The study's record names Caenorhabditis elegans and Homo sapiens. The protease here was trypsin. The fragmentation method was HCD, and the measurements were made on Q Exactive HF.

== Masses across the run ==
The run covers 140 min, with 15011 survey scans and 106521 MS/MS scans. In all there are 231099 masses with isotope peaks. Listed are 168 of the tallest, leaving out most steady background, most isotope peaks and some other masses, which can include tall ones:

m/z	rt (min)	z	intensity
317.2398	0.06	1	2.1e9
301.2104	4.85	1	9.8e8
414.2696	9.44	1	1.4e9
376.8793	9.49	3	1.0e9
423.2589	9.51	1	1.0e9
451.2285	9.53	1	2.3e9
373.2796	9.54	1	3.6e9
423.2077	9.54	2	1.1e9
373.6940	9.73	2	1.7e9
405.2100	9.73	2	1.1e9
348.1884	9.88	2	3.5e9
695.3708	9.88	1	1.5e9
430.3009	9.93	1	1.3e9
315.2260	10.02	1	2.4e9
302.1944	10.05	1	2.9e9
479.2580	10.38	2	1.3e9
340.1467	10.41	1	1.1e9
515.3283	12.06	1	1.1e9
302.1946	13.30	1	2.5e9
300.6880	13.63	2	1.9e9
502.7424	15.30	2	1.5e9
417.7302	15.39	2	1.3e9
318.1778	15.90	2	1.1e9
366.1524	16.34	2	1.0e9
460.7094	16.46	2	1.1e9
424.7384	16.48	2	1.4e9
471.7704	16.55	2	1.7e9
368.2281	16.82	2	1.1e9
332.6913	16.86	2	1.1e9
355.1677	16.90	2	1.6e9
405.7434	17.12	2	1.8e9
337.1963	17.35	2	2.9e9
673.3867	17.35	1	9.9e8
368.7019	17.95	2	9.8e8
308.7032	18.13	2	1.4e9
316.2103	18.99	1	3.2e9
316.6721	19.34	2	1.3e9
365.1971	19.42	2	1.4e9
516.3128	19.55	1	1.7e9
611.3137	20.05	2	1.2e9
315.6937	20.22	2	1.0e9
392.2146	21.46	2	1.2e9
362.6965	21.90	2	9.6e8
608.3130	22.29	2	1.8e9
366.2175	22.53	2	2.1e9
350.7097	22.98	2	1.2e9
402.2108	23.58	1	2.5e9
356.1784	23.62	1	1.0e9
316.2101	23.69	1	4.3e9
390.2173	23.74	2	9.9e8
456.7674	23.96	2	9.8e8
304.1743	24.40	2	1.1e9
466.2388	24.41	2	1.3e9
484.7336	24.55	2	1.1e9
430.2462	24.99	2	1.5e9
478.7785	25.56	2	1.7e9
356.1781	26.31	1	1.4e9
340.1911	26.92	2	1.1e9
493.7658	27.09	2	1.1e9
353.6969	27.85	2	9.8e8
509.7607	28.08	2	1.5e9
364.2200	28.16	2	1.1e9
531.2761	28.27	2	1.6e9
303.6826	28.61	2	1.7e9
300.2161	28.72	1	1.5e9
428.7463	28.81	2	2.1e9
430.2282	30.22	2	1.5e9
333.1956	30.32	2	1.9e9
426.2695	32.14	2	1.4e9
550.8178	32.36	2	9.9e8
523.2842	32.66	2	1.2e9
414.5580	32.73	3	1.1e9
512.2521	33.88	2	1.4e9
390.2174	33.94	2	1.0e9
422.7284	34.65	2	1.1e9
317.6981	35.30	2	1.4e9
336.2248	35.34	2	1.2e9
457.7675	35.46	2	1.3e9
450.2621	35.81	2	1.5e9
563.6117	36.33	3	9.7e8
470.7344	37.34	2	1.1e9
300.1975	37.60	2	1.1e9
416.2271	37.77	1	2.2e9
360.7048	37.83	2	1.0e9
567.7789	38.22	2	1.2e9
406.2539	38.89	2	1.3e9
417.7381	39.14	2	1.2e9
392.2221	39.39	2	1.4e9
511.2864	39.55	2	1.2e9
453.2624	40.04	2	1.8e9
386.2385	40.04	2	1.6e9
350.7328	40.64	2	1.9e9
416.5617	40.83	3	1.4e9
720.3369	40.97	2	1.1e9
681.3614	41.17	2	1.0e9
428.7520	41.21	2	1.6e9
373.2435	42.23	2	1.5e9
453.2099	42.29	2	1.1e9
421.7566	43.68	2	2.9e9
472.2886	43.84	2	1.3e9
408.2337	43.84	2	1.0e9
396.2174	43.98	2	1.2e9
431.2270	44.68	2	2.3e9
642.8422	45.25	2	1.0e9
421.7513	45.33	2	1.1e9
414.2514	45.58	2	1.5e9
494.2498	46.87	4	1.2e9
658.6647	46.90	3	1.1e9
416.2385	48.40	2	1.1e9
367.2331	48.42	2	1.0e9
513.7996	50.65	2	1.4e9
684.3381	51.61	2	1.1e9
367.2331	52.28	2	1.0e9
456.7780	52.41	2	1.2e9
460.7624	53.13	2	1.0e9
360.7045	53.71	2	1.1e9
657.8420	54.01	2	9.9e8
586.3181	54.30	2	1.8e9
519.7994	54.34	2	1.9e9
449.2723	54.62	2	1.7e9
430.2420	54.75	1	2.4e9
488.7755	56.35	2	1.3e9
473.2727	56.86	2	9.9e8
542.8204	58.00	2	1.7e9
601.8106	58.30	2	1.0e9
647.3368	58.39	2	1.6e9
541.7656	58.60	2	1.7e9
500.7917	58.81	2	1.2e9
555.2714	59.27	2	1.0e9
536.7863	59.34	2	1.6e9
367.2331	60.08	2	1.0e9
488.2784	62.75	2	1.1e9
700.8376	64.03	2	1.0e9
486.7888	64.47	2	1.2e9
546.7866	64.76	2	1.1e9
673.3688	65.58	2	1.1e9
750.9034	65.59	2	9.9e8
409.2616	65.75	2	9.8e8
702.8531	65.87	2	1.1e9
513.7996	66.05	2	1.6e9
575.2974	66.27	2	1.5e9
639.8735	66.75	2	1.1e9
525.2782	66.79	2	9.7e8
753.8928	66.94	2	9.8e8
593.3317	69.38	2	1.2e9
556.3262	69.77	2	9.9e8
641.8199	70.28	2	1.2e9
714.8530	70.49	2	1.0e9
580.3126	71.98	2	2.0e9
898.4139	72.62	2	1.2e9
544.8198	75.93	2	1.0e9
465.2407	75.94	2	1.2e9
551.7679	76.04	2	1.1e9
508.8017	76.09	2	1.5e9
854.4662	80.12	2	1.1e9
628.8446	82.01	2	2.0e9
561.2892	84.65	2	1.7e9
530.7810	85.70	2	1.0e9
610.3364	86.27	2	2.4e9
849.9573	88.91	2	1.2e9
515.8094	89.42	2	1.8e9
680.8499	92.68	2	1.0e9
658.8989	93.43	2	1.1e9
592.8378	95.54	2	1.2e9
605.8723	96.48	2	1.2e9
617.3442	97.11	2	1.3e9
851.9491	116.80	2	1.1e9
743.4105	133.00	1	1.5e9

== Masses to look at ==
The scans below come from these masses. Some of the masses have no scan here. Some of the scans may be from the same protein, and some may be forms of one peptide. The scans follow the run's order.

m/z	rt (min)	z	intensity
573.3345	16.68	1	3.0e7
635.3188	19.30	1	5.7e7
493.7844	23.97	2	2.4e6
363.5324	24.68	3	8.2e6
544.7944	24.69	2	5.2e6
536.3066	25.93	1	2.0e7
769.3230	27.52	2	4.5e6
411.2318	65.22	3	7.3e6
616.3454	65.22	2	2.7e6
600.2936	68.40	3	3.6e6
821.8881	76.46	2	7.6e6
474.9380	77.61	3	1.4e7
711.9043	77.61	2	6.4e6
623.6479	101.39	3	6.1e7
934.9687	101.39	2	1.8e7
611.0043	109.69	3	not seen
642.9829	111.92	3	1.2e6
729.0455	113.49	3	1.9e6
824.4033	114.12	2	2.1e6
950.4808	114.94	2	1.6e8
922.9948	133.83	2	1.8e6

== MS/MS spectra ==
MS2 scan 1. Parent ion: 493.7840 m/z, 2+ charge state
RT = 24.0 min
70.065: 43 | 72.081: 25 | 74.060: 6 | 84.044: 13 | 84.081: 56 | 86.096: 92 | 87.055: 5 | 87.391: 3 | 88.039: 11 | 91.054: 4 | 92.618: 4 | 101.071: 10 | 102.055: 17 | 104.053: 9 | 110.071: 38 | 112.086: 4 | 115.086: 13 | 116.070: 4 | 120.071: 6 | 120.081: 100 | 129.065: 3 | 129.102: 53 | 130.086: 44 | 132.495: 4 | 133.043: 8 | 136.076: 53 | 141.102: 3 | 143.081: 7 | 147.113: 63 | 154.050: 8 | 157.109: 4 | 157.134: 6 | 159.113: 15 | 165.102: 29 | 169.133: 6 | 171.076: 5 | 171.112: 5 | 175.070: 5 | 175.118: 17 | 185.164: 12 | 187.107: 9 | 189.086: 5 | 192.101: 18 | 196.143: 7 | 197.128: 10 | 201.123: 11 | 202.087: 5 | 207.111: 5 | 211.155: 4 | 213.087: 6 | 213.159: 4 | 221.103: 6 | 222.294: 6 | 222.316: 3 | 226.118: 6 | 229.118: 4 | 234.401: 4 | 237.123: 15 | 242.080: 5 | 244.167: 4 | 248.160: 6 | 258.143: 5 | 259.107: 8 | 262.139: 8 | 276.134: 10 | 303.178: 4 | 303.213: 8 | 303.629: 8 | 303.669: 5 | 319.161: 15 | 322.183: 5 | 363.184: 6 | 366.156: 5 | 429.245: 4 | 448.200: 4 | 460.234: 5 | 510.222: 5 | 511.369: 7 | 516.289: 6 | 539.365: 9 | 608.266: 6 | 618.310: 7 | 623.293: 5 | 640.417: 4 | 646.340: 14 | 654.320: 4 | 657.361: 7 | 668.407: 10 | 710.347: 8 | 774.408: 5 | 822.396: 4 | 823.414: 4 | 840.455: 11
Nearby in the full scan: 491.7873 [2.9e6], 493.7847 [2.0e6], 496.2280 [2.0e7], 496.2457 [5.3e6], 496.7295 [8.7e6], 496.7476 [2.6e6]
Fragment annotation: y1 = 147.113 | y2 = 262.139 | y3 = 319.161 | y4 = 448.200 | y6 = 618.310 | b5 = 539.365 | b6 = 668.407 | b8 = 840.455 | y1-H2O = 129.102 | y1-NH3 = 130.086 | a5 = 511.369 | a6 = 640.417 | immonium V = 72.081 | immonium E-H2O = 84.044 | immonium K-NH3 = 84.081 | immonium L/I = 86.096 | immonium D = 88.039 | immonium E = 102.055 | immonium R-NH3 = 112.086
Best match: RVIGLEGDK
Est. probability: 99%
Could also be: -
Source protein: Mitochondrial inner membrane protease subunit 1 (IMMP1L, Q96LU5, Homo sapiens)

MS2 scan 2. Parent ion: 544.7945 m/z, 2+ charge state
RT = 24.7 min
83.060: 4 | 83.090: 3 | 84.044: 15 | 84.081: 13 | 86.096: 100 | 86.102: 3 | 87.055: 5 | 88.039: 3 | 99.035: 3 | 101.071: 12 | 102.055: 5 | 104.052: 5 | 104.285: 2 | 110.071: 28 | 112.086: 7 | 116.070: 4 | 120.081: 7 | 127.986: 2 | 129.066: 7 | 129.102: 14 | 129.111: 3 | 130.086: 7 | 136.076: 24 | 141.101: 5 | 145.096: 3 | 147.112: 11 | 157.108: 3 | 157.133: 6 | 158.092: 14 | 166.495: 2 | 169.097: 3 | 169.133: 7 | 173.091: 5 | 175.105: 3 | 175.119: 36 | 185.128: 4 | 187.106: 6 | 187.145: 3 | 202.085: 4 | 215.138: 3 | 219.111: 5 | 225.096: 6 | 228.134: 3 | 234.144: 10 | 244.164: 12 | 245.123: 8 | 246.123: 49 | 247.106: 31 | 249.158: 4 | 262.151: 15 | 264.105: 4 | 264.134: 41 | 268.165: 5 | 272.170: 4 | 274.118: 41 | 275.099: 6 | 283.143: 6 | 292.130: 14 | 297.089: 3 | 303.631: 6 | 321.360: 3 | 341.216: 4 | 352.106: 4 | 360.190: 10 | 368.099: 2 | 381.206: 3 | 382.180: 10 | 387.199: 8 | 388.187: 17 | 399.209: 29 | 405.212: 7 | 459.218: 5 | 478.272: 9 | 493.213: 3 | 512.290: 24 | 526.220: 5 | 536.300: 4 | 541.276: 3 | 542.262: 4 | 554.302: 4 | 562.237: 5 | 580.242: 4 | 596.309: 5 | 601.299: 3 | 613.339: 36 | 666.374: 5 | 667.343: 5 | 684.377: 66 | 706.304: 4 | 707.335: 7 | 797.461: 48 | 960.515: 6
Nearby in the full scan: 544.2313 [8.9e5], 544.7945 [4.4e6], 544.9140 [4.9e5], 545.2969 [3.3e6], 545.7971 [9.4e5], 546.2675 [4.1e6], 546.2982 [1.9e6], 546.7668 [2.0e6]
Fragment annotation: y1 = 175.119 | y2 = 262.151 | y3 = 399.209 | y4 = 512.290 | y5 = 613.339 | y6 = 684.377 | y7 = 797.461 | y8 = 960.515 | b2 = 292.130 | b3 = 405.212 | y1-H2O = 157.108 | y1-NH3 = 158.092 | y2-NH3 = 245.123 | y3-NH3 = 382.180 | y5-NH3 = 596.309 | y6-H2O = 666.374 | y6-NH3 = 667.343 | b2-H2O = 274.118 | b2-NH3 = 275.099 | b3-H2O = 387.199 | b3-NH3 = 388.187 | b4-NH3 = 459.218 | a1 = 101.071 | a2 = 264.134 | internal-AT-CO = 145.096 | internal-IA-CO = 157.133 | internal-AT = 173.091 | internal-IA = 185.128 | internal-TI-CO = 187.145 | internal-TI = 215.138 | internal-HS = 225.096 | immonium Q-NH3 = 84.044 | immonium L/I = 86.096 | immonium H = 110.071 | immonium R-NH3 = 112.086 | immonium Y = 136.076
Best match: QYIATIHSR
Est. probability: 99%
Could also be: -
Source protein: Nuclear pore complex protein Nup205 (NUP205, Q92621, Homo sapiens)

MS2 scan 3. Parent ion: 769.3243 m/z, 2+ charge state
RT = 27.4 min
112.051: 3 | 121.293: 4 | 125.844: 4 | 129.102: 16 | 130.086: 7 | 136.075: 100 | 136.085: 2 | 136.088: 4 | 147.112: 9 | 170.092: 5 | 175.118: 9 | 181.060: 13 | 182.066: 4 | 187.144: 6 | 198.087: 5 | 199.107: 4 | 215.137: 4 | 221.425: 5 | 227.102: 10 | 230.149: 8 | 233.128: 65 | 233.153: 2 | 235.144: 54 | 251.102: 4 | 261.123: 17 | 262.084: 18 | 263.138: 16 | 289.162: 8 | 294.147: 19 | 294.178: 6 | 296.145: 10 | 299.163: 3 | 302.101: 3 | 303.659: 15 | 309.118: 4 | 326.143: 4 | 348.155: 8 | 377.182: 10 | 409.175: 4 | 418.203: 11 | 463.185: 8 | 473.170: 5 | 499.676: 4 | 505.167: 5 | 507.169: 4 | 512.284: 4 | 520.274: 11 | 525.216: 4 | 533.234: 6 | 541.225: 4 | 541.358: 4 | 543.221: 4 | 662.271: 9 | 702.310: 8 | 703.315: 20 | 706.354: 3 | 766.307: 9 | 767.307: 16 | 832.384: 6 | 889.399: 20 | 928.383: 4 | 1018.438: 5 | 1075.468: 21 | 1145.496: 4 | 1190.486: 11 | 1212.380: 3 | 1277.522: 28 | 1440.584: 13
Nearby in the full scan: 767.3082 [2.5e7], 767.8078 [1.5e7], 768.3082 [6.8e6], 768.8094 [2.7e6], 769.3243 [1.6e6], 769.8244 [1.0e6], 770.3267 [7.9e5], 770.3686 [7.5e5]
Fragment annotation: y1 = 175.118 | y2 = 289.162 | y3 = 418.203 | y4 = 533.234 | y5 = 662.271 | y7 = 832.384 | y8 = 889.399 | y9 = 1018.438 | y10 = 1075.468 | y11 = 1190.486 | y12 = 1277.522 | y13 = 1440.584 | b2 = 261.123 | b3 = 348.155 | b4 = 463.185 | a2 = 233.128 | internal-YS = 251.102 | immonium Y = 136.075
Best match: PYSDGEGGIEDENR
Est. probability: 99%
Could also be: -
Source protein: Nuclear pore complex protein Nup205 (NUP205, Q92621, Homo sapiens)

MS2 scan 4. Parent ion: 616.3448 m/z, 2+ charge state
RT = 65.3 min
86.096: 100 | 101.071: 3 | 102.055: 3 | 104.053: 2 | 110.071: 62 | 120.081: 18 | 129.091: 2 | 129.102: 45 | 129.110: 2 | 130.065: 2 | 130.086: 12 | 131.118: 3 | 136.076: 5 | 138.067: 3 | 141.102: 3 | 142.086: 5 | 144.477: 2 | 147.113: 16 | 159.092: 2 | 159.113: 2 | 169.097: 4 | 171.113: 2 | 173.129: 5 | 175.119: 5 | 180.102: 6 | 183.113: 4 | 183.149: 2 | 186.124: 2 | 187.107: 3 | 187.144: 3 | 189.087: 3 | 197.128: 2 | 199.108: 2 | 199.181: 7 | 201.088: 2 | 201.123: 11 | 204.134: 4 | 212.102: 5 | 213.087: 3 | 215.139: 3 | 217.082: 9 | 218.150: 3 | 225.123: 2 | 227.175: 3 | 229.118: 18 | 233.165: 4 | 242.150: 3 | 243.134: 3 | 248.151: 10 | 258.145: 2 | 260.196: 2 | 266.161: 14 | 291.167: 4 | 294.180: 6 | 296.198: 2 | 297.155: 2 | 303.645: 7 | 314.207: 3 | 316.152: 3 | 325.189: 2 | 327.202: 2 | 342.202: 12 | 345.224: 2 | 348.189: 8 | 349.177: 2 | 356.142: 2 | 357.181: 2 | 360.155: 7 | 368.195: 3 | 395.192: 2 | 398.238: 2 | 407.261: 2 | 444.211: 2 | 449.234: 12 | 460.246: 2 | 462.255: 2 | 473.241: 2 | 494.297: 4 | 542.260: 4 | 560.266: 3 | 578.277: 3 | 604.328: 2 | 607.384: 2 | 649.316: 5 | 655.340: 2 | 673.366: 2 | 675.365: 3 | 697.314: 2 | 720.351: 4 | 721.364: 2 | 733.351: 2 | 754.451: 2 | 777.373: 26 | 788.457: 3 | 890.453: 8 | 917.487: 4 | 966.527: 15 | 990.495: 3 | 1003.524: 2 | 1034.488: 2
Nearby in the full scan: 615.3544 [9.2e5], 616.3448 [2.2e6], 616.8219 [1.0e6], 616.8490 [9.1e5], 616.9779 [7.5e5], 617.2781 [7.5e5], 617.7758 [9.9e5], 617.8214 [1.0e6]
Fragment annotation: y1 = 147.113 | y2 = 294.180 | y3 = 407.261 | y4 = 494.297 | y5 = 607.384 | y6 = 754.451 | y8 = 966.527 | b2 = 266.161 | y1-H2O = 129.102 | y1-NH3 = 130.086 | b2-H2O = 248.151 | b6-NH3 = 721.364 | internal-IS-CO = 173.129 | internal-IS-H2O = 183.113 | internal-IS = 201.123 | internal-PD = 213.087 | internal-ISL-H2O = 296.198 | internal-ISL = 314.207 | internal-FIS = 348.189 | internal-PDF = 360.155 | internal-PDFI = 473.241 | immonium L/I = 86.096 | immonium H = 110.071 | immonium F = 120.081
Best match: HKPDFISLFK
Est. probability: 99%
Could also be: -
Source protein: Nuclear pore complex protein Nup205 (NUP205, Q92621, Homo sapiens)

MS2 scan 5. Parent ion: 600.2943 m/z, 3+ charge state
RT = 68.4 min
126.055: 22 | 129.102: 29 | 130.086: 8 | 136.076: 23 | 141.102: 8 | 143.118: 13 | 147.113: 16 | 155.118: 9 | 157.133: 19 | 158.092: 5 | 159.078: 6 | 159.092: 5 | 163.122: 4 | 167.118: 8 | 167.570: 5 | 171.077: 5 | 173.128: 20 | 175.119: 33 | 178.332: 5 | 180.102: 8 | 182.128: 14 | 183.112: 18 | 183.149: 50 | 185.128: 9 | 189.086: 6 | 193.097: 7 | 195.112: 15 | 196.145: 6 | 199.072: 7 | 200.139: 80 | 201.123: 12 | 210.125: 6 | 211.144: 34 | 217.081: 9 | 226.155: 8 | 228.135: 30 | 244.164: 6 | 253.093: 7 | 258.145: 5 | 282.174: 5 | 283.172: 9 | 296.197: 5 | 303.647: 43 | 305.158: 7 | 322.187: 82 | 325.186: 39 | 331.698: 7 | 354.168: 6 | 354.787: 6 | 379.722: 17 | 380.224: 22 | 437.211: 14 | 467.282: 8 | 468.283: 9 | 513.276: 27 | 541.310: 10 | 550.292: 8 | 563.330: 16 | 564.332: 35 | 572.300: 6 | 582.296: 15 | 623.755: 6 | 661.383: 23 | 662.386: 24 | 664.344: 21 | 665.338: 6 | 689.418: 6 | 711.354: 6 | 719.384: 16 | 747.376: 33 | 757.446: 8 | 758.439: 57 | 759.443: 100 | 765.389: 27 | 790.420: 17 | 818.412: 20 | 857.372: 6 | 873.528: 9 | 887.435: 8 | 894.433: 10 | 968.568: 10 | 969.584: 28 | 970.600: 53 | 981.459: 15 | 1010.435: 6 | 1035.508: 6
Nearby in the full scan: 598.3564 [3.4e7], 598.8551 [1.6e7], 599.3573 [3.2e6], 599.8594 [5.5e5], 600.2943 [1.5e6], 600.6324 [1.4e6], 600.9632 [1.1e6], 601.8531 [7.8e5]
Fragment annotation: y1 = 175.119 | y2 = 322.187 | y3 = 437.211 | y4 = 550.292 | y5 = 664.344 | y6 = 765.389 | y7 = 894.433 | y8 = 981.459 | b4 = 513.276 | b6 = 747.376 | b7 = 818.412 | y1-NH3 = 158.092 | y2-NH3 = 305.158 | b5-H2O = 582.296 | b8-H2O = 887.435 | a6 = 719.384 | a7 = 790.420
Best match: RLQDSFASETNLDFR
Est. probability: 99%
Could also be: -
Source protein: Nuclear pore complex protein Nup205 (NUP205, Q92621, Homo sapiens)

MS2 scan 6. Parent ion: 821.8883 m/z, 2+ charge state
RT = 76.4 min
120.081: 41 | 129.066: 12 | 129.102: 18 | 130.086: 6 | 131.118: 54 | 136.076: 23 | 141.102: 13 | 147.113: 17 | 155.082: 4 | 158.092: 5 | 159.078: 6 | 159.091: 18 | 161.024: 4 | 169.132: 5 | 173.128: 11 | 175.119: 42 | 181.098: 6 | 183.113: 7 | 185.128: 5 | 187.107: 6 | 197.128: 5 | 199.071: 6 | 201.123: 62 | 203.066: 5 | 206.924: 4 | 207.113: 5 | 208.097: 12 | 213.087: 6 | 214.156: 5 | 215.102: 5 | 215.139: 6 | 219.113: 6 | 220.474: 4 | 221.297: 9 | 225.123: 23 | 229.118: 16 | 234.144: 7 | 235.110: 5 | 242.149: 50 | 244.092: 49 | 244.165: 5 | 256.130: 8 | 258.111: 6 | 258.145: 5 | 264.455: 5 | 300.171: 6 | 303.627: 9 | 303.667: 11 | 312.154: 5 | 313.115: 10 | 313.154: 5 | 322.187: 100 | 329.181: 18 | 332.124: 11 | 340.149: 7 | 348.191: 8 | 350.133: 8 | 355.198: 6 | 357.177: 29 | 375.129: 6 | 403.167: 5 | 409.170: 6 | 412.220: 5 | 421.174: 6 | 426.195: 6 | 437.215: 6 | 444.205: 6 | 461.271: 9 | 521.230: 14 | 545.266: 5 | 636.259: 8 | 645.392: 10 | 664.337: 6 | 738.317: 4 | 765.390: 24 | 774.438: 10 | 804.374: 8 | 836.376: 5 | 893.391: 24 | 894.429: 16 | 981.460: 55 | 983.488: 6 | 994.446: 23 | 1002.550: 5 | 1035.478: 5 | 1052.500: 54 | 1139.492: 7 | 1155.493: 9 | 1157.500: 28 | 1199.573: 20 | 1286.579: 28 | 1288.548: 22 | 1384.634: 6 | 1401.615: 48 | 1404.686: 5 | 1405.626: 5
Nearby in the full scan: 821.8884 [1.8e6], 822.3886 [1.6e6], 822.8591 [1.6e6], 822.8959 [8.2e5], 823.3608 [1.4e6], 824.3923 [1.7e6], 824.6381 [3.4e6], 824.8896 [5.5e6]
Relative to scan 5, this peptide measures about 156.10 Da lighter. Recurring here: scan 5's y1, y2, y3, y5, y6, y7 and y8. Shifted by that mass: that scan's b4 to 357.177 (b3 here).
Fragment annotation: y1 = 175.119 | y2 = 322.187 | y3 = 437.215 | y5 = 664.337 | y6 = 765.390 | y7 = 894.429 | y8 = 981.460 | y9 = 1052.500 | y10 = 1199.573 | y11 = 1286.579 | y12 = 1401.615 | b2 = 242.149 | b3 = 357.177 | b4 = 444.205 | y1-NH3 = 158.092 | y9-NH3 = 1035.478 | b2-NH3 = 225.123 | b3-NH3 = 340.149 | b4-H2O = 426.195 | a2 = 214.156 | a3 = 329.181 | internal-AS = 159.078 | internal-LD-CO = 201.123 | internal-DS = 203.066 | internal-FA = 219.113 | internal-LD = 229.118 | internal-QD = 244.092 | internal-DSF-H2O = 332.124 | internal-DSF = 350.133 | immonium F = 120.081
Best match: LQDSFASETNLDFR
Est. probability: 99%
Could also be: -
Source protein: Nuclear pore complex protein Nup205 (NUP205, Q92621, Homo sapiens)

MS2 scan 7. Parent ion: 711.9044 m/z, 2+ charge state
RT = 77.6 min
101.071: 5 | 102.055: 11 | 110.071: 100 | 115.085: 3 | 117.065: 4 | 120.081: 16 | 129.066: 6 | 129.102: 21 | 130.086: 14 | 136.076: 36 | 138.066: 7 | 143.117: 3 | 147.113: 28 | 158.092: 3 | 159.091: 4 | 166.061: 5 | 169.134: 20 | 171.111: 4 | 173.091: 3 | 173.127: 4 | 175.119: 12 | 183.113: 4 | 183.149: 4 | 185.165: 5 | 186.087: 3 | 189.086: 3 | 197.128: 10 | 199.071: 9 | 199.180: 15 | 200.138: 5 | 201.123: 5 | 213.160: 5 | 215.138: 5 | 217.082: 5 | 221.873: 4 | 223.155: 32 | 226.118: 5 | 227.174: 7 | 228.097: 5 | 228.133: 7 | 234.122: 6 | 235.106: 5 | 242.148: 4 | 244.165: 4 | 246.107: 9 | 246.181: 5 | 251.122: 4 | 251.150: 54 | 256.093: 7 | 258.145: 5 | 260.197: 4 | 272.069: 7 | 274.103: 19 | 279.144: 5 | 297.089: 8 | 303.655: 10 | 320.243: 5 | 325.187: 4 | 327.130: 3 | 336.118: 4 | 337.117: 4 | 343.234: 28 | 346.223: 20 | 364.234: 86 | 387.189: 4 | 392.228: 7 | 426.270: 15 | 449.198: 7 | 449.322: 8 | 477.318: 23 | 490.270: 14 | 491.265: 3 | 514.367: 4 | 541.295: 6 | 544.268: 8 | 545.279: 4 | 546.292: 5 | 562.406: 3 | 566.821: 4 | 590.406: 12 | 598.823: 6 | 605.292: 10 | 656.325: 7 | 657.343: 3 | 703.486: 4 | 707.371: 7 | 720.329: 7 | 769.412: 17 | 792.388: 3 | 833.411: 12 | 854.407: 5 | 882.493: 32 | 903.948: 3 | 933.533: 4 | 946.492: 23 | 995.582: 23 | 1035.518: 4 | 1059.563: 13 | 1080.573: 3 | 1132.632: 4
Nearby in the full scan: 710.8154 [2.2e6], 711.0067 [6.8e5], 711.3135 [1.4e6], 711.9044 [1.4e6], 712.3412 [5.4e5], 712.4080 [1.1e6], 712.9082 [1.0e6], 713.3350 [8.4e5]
Fragment annotation: y1 = 147.113 | y2 = 246.181 | y3 = 343.234 | y4 = 490.270 | y5 = 605.292 | y6 = 720.329 | y7 = 833.411 | y8 = 946.492 | y9 = 1059.563 | y10^2 = 598.823 | b2 = 227.174 | b3 = 364.234 | b4 = 477.318 | b5 = 590.406 | b6 = 703.486 | b8 = 933.533 | b9 = 1080.573 | y1-H2O = 129.102 | y1-NH3 = 130.086 | y4-CH4SO = 426.270 | y5-CH4SO = 541.295 | y6-CH4SO = 656.325 | y7-CH4SO = 769.412 | y8-CH4SO = 882.493 | y9-CH4SO = 995.582 | y10-CH4SO = 1132.632 | y10-CH4SO^2 = 566.821 | b3-H2O = 346.223 | a2 = 199.180 | a4 = 449.322 | a5 = 562.406 | internal-PV-CO = 169.134 | internal-PV = 197.128 | internal-LH-CO = 223.155 | internal-LH = 251.150 | immonium H = 110.071
Best match: LLHLLLDDM[Oxidation]PVK
Est. probability: 99%
Could also be: -
Source protein: Nuclear pore complex protein Nup205 (NUP205, Q92621, Homo sapiens)

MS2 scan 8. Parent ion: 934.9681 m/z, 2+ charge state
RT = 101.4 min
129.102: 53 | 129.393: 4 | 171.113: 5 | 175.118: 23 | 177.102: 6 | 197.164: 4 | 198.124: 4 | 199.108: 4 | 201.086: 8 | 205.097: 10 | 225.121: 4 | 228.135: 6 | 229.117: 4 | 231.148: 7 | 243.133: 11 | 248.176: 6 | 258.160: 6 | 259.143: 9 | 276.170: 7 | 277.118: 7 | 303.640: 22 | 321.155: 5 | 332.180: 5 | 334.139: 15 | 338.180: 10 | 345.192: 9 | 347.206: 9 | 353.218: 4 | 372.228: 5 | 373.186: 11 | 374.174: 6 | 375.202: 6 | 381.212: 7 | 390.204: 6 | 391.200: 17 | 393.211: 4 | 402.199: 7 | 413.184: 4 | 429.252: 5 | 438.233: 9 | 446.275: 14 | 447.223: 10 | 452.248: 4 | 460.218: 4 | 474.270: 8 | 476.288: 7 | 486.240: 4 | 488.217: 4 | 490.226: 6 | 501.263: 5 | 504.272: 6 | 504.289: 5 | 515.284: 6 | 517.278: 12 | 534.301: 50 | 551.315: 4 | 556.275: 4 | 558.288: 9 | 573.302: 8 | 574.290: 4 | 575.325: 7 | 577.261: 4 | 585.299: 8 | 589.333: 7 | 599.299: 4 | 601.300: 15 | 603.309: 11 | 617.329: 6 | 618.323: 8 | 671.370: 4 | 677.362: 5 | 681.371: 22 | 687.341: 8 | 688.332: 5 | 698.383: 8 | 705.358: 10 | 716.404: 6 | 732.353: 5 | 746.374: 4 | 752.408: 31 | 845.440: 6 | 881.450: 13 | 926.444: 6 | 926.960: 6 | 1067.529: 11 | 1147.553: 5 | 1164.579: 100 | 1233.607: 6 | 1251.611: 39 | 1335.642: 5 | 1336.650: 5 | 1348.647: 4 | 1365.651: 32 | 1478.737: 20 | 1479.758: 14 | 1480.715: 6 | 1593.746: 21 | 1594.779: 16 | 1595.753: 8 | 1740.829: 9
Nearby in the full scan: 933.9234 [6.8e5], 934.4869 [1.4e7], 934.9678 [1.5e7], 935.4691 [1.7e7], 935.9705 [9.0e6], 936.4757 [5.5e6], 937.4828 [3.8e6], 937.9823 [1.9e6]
Fragment annotation: y1 = 175.118 | y2 = 338.180 | y4 = 534.301 | y5 = 681.371 | y6 = 752.408 | y7 = 881.450 | y8 = 1067.529 | y9 = 1164.579 | y10 = 1251.611 | y11 = 1365.651 | y12 = 1478.737 | y13 = 1593.746 | y14 = 1740.829 | b2 = 276.170 | b3 = 391.200 | b5 = 618.323 | b6 = 705.358 | b11 = 1335.642 | y2-NH3 = 321.155 | y4-NH3 = 517.278 | y9-NH3 = 1147.553 | y10-H2O = 1233.607 | b2-H2O = 258.160 | b2-NH3 = 259.143 | b3-H2O = 373.186 | b3-NH3 = 374.174 | b5-NH3 = 601.300 | b6-H2O = 687.341 | b6-NH3 = 688.332 | b8-NH3^2 = 486.240 | a2 = 248.176 | a6 = 677.362 | p-NH3^2 = 926.444 | internal-EA = 201.086 | internal-LN = 228.135 | internal-DL = 229.117 | internal-PWE = 413.184 | internal-FDLN = 490.226 | b11+i = 1336.650
Best match: KFDLNSPWEAFPVYR
Est. probability: 99%
Could also be: -
Source protein: NADH dehydrogenase [ubiquinone] iron-sulfur protein 3, mitochondrial (NDUFS3, O75489, Homo sapiens)

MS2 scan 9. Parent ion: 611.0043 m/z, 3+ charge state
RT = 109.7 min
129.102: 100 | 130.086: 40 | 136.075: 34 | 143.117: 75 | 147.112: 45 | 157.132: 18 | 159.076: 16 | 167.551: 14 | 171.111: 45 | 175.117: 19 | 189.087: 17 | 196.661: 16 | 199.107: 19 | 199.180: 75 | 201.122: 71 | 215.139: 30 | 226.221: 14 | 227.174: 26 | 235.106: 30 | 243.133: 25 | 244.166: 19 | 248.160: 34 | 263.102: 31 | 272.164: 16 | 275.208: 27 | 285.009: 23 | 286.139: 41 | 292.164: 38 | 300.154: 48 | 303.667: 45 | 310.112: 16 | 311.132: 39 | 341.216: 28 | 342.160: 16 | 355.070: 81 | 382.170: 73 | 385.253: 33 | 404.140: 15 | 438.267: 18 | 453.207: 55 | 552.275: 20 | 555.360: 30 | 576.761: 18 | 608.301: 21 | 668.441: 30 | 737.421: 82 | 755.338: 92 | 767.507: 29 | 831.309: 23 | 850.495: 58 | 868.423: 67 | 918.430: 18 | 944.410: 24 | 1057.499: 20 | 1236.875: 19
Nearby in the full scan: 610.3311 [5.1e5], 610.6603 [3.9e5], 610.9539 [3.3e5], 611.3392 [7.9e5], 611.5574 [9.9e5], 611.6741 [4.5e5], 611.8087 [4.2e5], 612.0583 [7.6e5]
Fragment annotation: y1 = 147.112 | y2 = 275.208 | y3 = 438.267 | y6 = 737.421 | y7 = 850.495 | b5 = 608.301 | b6 = 755.338 | b7 = 868.423 | y1-H2O = 129.102 | y1-NH3 = 130.086 | a2 = 201.122 | internal-IGE = 300.154 | immonium Y = 136.075
Best match: DLEHLM[Oxidation]LLIGELYKK
Est. probability: 99%
Could also be: -
Source protein: Nuclear pore complex protein Nup205 (NUP205, Q92621, Homo sapiens)

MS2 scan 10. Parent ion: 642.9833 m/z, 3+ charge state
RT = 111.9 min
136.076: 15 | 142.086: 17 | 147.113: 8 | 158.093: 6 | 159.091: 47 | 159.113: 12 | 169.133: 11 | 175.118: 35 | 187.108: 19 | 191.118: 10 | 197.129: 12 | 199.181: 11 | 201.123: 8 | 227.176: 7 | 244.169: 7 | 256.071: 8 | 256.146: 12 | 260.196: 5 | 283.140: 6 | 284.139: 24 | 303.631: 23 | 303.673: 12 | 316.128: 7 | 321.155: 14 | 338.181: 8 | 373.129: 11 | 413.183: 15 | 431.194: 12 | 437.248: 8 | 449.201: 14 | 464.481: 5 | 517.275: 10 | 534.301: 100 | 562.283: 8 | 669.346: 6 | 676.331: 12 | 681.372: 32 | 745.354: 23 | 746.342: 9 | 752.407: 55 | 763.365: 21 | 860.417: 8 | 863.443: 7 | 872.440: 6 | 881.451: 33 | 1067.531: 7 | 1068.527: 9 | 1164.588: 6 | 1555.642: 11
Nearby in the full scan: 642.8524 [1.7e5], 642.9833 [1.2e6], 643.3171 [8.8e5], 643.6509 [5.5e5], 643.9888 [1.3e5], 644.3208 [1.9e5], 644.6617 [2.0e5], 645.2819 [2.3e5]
Against scan 8, the neutral mass is about 58.01 Da heavier. Recurring here: that scan's y1, y2, y4, y5, y6, y7, y8 and y9. Shifted by that mass: scan 8's b3 to 449.201, b5 to 676.331, b6 to 763.365.
Fragment annotation: y1 = 175.118 | y2 = 338.181 | y3 = 437.248 | y4 = 534.301 | y5 = 681.372 | y6 = 752.407 | y7 = 881.451 | y8 = 1067.531 | y9 = 1164.588 | b3 = 449.201 | b4 = 562.283 | b5 = 676.331 | b6 = 763.365 | b7 = 860.417 | y1-NH3 = 158.093 | y2-NH3 = 321.155 | y4-NH3 = 517.275 | y7-H2O = 863.443 | b3-H2O = 431.194 | b6-H2O = 745.354 | b6-NH3 = 746.342 | a1 = 159.113 | internal-PV-CO = 169.133 | internal-PV = 197.129 | internal-PW-CO = 256.146 | internal-PW = 284.139 | internal-WE = 316.128 | internal-PWE = 413.183 | immonium Y = 136.076 | immonium W = 159.091 | y8+i = 1068.527
Best match: K[Carboxymethyl]FDLNSPWEAFPVYR
Est. probability: 75%
Could also be: -
Source protein: NADH dehydrogenase [ubiquinone] iron-sulfur protein 3, mitochondrial (NDUFS3, O75489, Homo sapiens), if the peptide is right

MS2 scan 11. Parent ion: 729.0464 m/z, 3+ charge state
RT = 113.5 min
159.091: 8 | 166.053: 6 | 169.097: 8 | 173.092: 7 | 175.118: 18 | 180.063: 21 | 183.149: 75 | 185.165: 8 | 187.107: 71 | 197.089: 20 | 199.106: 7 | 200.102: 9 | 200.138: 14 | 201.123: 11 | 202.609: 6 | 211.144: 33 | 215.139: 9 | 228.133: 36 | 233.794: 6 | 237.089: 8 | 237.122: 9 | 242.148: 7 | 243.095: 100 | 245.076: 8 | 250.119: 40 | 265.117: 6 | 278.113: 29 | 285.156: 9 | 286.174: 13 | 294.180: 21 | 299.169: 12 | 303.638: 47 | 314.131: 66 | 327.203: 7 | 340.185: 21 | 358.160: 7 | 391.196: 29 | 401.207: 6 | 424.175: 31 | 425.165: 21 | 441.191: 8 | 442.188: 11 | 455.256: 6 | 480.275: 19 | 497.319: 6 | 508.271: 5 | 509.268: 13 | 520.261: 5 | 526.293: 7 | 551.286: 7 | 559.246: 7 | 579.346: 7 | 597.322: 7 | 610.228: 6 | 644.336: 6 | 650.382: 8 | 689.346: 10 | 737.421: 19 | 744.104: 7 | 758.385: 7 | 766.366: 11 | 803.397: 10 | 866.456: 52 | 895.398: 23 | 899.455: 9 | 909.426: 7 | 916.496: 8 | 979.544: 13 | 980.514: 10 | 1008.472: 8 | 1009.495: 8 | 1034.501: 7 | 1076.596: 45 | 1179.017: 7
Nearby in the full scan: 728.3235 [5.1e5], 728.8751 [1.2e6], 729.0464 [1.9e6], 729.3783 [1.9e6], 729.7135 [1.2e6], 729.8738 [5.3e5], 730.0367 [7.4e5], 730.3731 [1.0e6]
Fragment annotation: y2 = 294.180 | y4 = 480.275 | y5 = 579.346 | y6 = 650.382 | y7 = 737.421 | y8 = 866.456 | y9 = 979.544 | y10 = 1076.596 | b2 = 286.174 | b6 = 766.366 | b7 = 895.398 | b8 = 1008.472 | y18-H2O^2 = 1034.501
Best match: VK[Carboxymethyl]TYTDELTPIESAVSVFK
Est. probability: 70%
Could also be: -
Source protein: NADH dehydrogenase [ubiquinone] iron-sulfur protein 3, mitochondrial (NDUFS3, O75489, Homo sapiens), if the peptide is right

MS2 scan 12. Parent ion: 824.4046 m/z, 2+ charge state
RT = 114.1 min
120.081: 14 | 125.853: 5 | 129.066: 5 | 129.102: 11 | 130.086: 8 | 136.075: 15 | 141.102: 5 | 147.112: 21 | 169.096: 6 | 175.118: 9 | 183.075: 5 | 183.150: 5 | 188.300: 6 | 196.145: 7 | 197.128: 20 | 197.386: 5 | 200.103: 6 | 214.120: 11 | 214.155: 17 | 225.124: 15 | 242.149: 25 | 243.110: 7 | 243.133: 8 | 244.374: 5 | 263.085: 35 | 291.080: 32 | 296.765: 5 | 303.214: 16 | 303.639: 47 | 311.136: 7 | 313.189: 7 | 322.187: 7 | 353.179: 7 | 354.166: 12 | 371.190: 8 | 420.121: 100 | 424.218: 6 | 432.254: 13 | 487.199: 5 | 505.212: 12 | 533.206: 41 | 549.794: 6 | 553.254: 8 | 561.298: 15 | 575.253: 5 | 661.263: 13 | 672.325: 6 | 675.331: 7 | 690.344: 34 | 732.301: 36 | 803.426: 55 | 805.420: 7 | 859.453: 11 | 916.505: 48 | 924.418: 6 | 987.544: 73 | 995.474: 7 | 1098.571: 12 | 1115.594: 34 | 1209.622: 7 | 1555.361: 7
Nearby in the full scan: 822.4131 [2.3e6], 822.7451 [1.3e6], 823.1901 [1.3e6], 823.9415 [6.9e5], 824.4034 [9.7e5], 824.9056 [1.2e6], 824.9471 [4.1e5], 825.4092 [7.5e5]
Fragment annotation: y1 = 147.112 | y2 = 303.214 | y3 = 432.254 | y4 = 561.298 | y5 = 690.344 | y6 = 803.426 | y7 = 916.505 | y8 = 987.544 | y9 = 1115.594 | b2 = 291.080 | b3 = 420.121 | b4 = 533.206 | b5 = 661.263 | b6 = 732.301 | y1-H2O = 129.102 | y1-NH3 = 130.086 | y5-H2O = 672.325 | y9-NH3 = 1098.571 | y9-NH3^2 = 549.794 | a2 = 263.085 | a4 = 505.212 | internal-QA = 200.103 | internal-LQ-CO = 214.155 | internal-EL-H2O = 225.124 | internal-LQ = 242.149 | internal-EL = 243.133 | internal-LQA = 313.189 | internal-ELQ-H2O = 353.179 | internal-ELQ = 371.190 | immonium F = 120.081
Best match: C[Pyro-carbamidomethyl]FELQALLEEERK
Est. probability: 75%
Could also be: -
Source protein: Sarcolemmal membrane-associated protein (SLMAP, Q14BN4, Homo sapiens), if the peptide is right

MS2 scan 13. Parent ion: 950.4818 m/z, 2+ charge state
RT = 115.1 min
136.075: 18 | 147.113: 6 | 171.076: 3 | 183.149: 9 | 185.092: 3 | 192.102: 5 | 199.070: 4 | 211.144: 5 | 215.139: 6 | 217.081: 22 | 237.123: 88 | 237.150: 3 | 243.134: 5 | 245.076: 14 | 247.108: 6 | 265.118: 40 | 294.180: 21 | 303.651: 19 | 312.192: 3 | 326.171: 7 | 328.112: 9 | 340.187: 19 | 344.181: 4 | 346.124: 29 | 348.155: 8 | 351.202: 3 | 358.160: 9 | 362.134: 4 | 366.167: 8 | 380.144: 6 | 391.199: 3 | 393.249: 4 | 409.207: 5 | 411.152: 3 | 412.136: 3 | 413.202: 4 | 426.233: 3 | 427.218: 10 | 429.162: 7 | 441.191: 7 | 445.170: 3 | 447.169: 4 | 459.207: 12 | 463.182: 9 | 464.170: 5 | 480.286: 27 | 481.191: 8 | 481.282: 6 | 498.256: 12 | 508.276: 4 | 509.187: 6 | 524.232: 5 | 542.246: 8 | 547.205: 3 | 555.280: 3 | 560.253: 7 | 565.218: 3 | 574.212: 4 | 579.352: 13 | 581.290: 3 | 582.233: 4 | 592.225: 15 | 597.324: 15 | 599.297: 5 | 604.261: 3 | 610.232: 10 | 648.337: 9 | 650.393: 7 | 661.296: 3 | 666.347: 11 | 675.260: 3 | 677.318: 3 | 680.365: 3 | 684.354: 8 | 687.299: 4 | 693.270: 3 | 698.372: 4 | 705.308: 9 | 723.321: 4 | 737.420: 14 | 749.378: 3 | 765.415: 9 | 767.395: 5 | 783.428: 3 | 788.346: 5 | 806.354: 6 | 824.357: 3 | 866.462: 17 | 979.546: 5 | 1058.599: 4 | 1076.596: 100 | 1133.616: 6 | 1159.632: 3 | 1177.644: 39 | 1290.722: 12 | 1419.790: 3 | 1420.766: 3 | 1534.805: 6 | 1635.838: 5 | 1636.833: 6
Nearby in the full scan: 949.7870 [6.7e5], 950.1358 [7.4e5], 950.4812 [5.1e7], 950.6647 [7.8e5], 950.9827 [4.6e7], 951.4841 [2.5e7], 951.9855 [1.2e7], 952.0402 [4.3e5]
Fragment annotation: y1 = 147.113 | y2 = 294.180 | y3 = 393.249 | y4 = 480.286 | y5 = 579.352 | y6 = 650.393 | y7 = 737.420 | y8 = 866.462 | y9 = 979.546 | y10 = 1076.596 | y11 = 1177.644 | y12 = 1290.722 | y13 = 1419.790 | y14 = 1534.805 | y15 = 1635.838 | b2 = 265.118 | b3 = 366.167 | b4 = 481.191 | b5 = 610.232 | b6 = 723.321 | b7 = 824.357 | y10-H2O = 1058.599 | y11-H2O = 1159.632 | b2-H2O = 247.108 | b3-H2O = 348.155 | b4-H2O = 463.182 | b5-H2O = 592.225 | b6-H2O = 705.308 | b7-H2O = 806.354 | a2 = 237.123 | internal-PI-CO = 183.149 | internal-TD-H2O = 199.070 | internal-PI = 211.144 | internal-LT = 215.139 | internal-TD = 217.081 | internal-EL = 243.134 | internal-DE = 245.076 | internal-LTP = 312.192 | internal-ELT-H2O = 326.171 | internal-TDE-H2O = 328.112 | internal-PIE = 340.187 | internal-ELT = 344.181 | internal-TDE = 346.124 | internal-DEL = 358.160 | internal-YTD-H2O = 362.134 | internal-YTD = 380.144 | internal-PIES = 427.218 | internal-TDEL = 459.207 | internal-PIESA = 498.256 | internal-YTDE = 509.187 | internal-PIESAV = 597.324 | immonium Y = 136.075 | y15+i = 1636.833
Best match: TYTDELTPIESAVSVFK
Est. probability: 99%
Could also be: -
Source protein: NADH dehydrogenase [ubiquinone] iron-sulfur protein 3, mitochondrial (NDUFS3, O75489, Homo sapiens)

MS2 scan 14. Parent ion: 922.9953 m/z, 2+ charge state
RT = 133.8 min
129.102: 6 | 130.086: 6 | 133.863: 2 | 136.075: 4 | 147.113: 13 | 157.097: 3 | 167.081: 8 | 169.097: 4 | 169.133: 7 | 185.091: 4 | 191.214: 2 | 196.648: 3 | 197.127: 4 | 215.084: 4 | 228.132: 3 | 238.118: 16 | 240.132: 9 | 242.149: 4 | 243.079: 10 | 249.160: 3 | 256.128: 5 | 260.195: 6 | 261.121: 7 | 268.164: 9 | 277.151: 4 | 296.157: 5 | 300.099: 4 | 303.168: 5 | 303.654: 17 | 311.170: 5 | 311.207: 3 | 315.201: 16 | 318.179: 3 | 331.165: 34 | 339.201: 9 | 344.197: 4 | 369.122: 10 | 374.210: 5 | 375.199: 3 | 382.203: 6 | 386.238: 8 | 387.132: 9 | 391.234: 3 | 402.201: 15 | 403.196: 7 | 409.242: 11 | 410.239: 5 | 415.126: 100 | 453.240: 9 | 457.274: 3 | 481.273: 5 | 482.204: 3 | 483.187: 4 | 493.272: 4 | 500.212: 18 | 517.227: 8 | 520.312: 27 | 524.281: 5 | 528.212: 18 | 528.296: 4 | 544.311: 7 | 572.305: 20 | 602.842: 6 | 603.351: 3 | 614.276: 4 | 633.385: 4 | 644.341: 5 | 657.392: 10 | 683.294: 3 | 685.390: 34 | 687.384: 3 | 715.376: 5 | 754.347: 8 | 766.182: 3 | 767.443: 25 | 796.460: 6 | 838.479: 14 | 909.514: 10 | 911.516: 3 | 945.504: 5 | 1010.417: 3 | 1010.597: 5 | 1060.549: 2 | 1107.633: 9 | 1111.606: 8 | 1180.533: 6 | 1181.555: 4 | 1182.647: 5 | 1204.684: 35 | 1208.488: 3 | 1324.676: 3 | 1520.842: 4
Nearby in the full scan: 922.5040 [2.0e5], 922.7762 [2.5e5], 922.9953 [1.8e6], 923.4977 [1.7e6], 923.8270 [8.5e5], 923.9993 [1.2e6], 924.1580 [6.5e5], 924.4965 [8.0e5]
Fragment annotation: y1 = 147.113 | y2 = 260.195 | y4 = 520.312 | y5 = 633.385 | y6 = 796.460 | y8 = 1010.597 | y9 = 1107.633 | y10 = 1204.684 | y10^2 = 602.842 | b2 = 243.079 | b3 = 300.099 | b4 = 415.126 | b5 = 528.212 | y1-H2O = 129.102 | y1-NH3 = 130.086 | a2 = 215.084 | a4 = 387.132 | a5 = 500.212 | internal-PPT = 296.157 | internal-LPPT = 409.242 | internal-PPTIY = 572.305 | internal-PPTIYI = 685.390 | immonium Y = 136.075
Best match: [Gln->pyro-Glu]-QMGDLLPPTIYIPYLK
Est. probability: 99%
Could also be: -
Source protein: Nuclear pore complex protein Nup205 (NUP205, Q92621, Homo sapiens)

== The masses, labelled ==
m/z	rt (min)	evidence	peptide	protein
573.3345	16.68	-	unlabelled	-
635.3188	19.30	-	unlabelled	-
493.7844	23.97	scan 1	RVIGLEGDK	IMMP1L
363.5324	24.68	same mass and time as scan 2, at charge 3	QYIATIHSR	NUP205
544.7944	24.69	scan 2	QYIATIHSR	NUP205
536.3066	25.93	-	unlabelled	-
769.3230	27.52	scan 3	PYSDGEGGIEDENR	NUP205
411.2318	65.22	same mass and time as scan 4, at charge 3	HKPDFISLFK	NUP205
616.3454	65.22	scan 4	HKPDFISLFK	NUP205
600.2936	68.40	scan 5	RLQDSFASETNLDFR	NUP205
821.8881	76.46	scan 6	LQDSFASETNLDFR	NUP205
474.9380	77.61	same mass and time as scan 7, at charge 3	LLHLLLDDM[Oxidation]PVK	NUP205
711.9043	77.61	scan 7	LLHLLLDDM[Oxidation]PVK	NUP205
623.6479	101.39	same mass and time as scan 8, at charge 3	KFDLNSPWEAFPVYR	NDUFS3
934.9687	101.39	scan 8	KFDLNSPWEAFPVYR	NDUFS3
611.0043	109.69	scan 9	DLEHLM[Oxidation]LLIGELYKK	NUP205
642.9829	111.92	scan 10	K[Carboxymethyl]FDLNSPWEAFPVYR (uncertain)	NDUFS3, if the peptide is right
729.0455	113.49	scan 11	VK[Carboxymethyl]TYTDELTPIESAVSVFK (uncertain)	NDUFS3, if the peptide is right
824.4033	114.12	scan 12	C[Pyro-carbamidomethyl]FELQALLEEERK (uncertain)	SLMAP, if the peptide is right
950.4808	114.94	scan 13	TYTDELTPIESAVSVFK	NDUFS3
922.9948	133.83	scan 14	[Gln->pyro-Glu]-QMGDLLPPTIYIPYLK	NUP205

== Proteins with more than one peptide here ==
- Scans 2, 3, 4, 5, 6, 7, 9 and 14: 8 peptides of Nuclear pore complex protein Nup205 (NUP205, Q92621, Homo sapiens). These scans cover residues 46-55, 305-313, 438-452, 500-515, 1139-1164 and 1935-1949 of its 2012 residues.
- Scans 8 and 13: 2 peptides of NADH dehydrogenase [ubiquinone] iron-sulfur protein 3, mitochondrial (NDUFS3, O75489, Homo sapiens). These scans cover residues 145-161 and 232-246 of its 264 residues. Scans 10 and 11 may belong here too.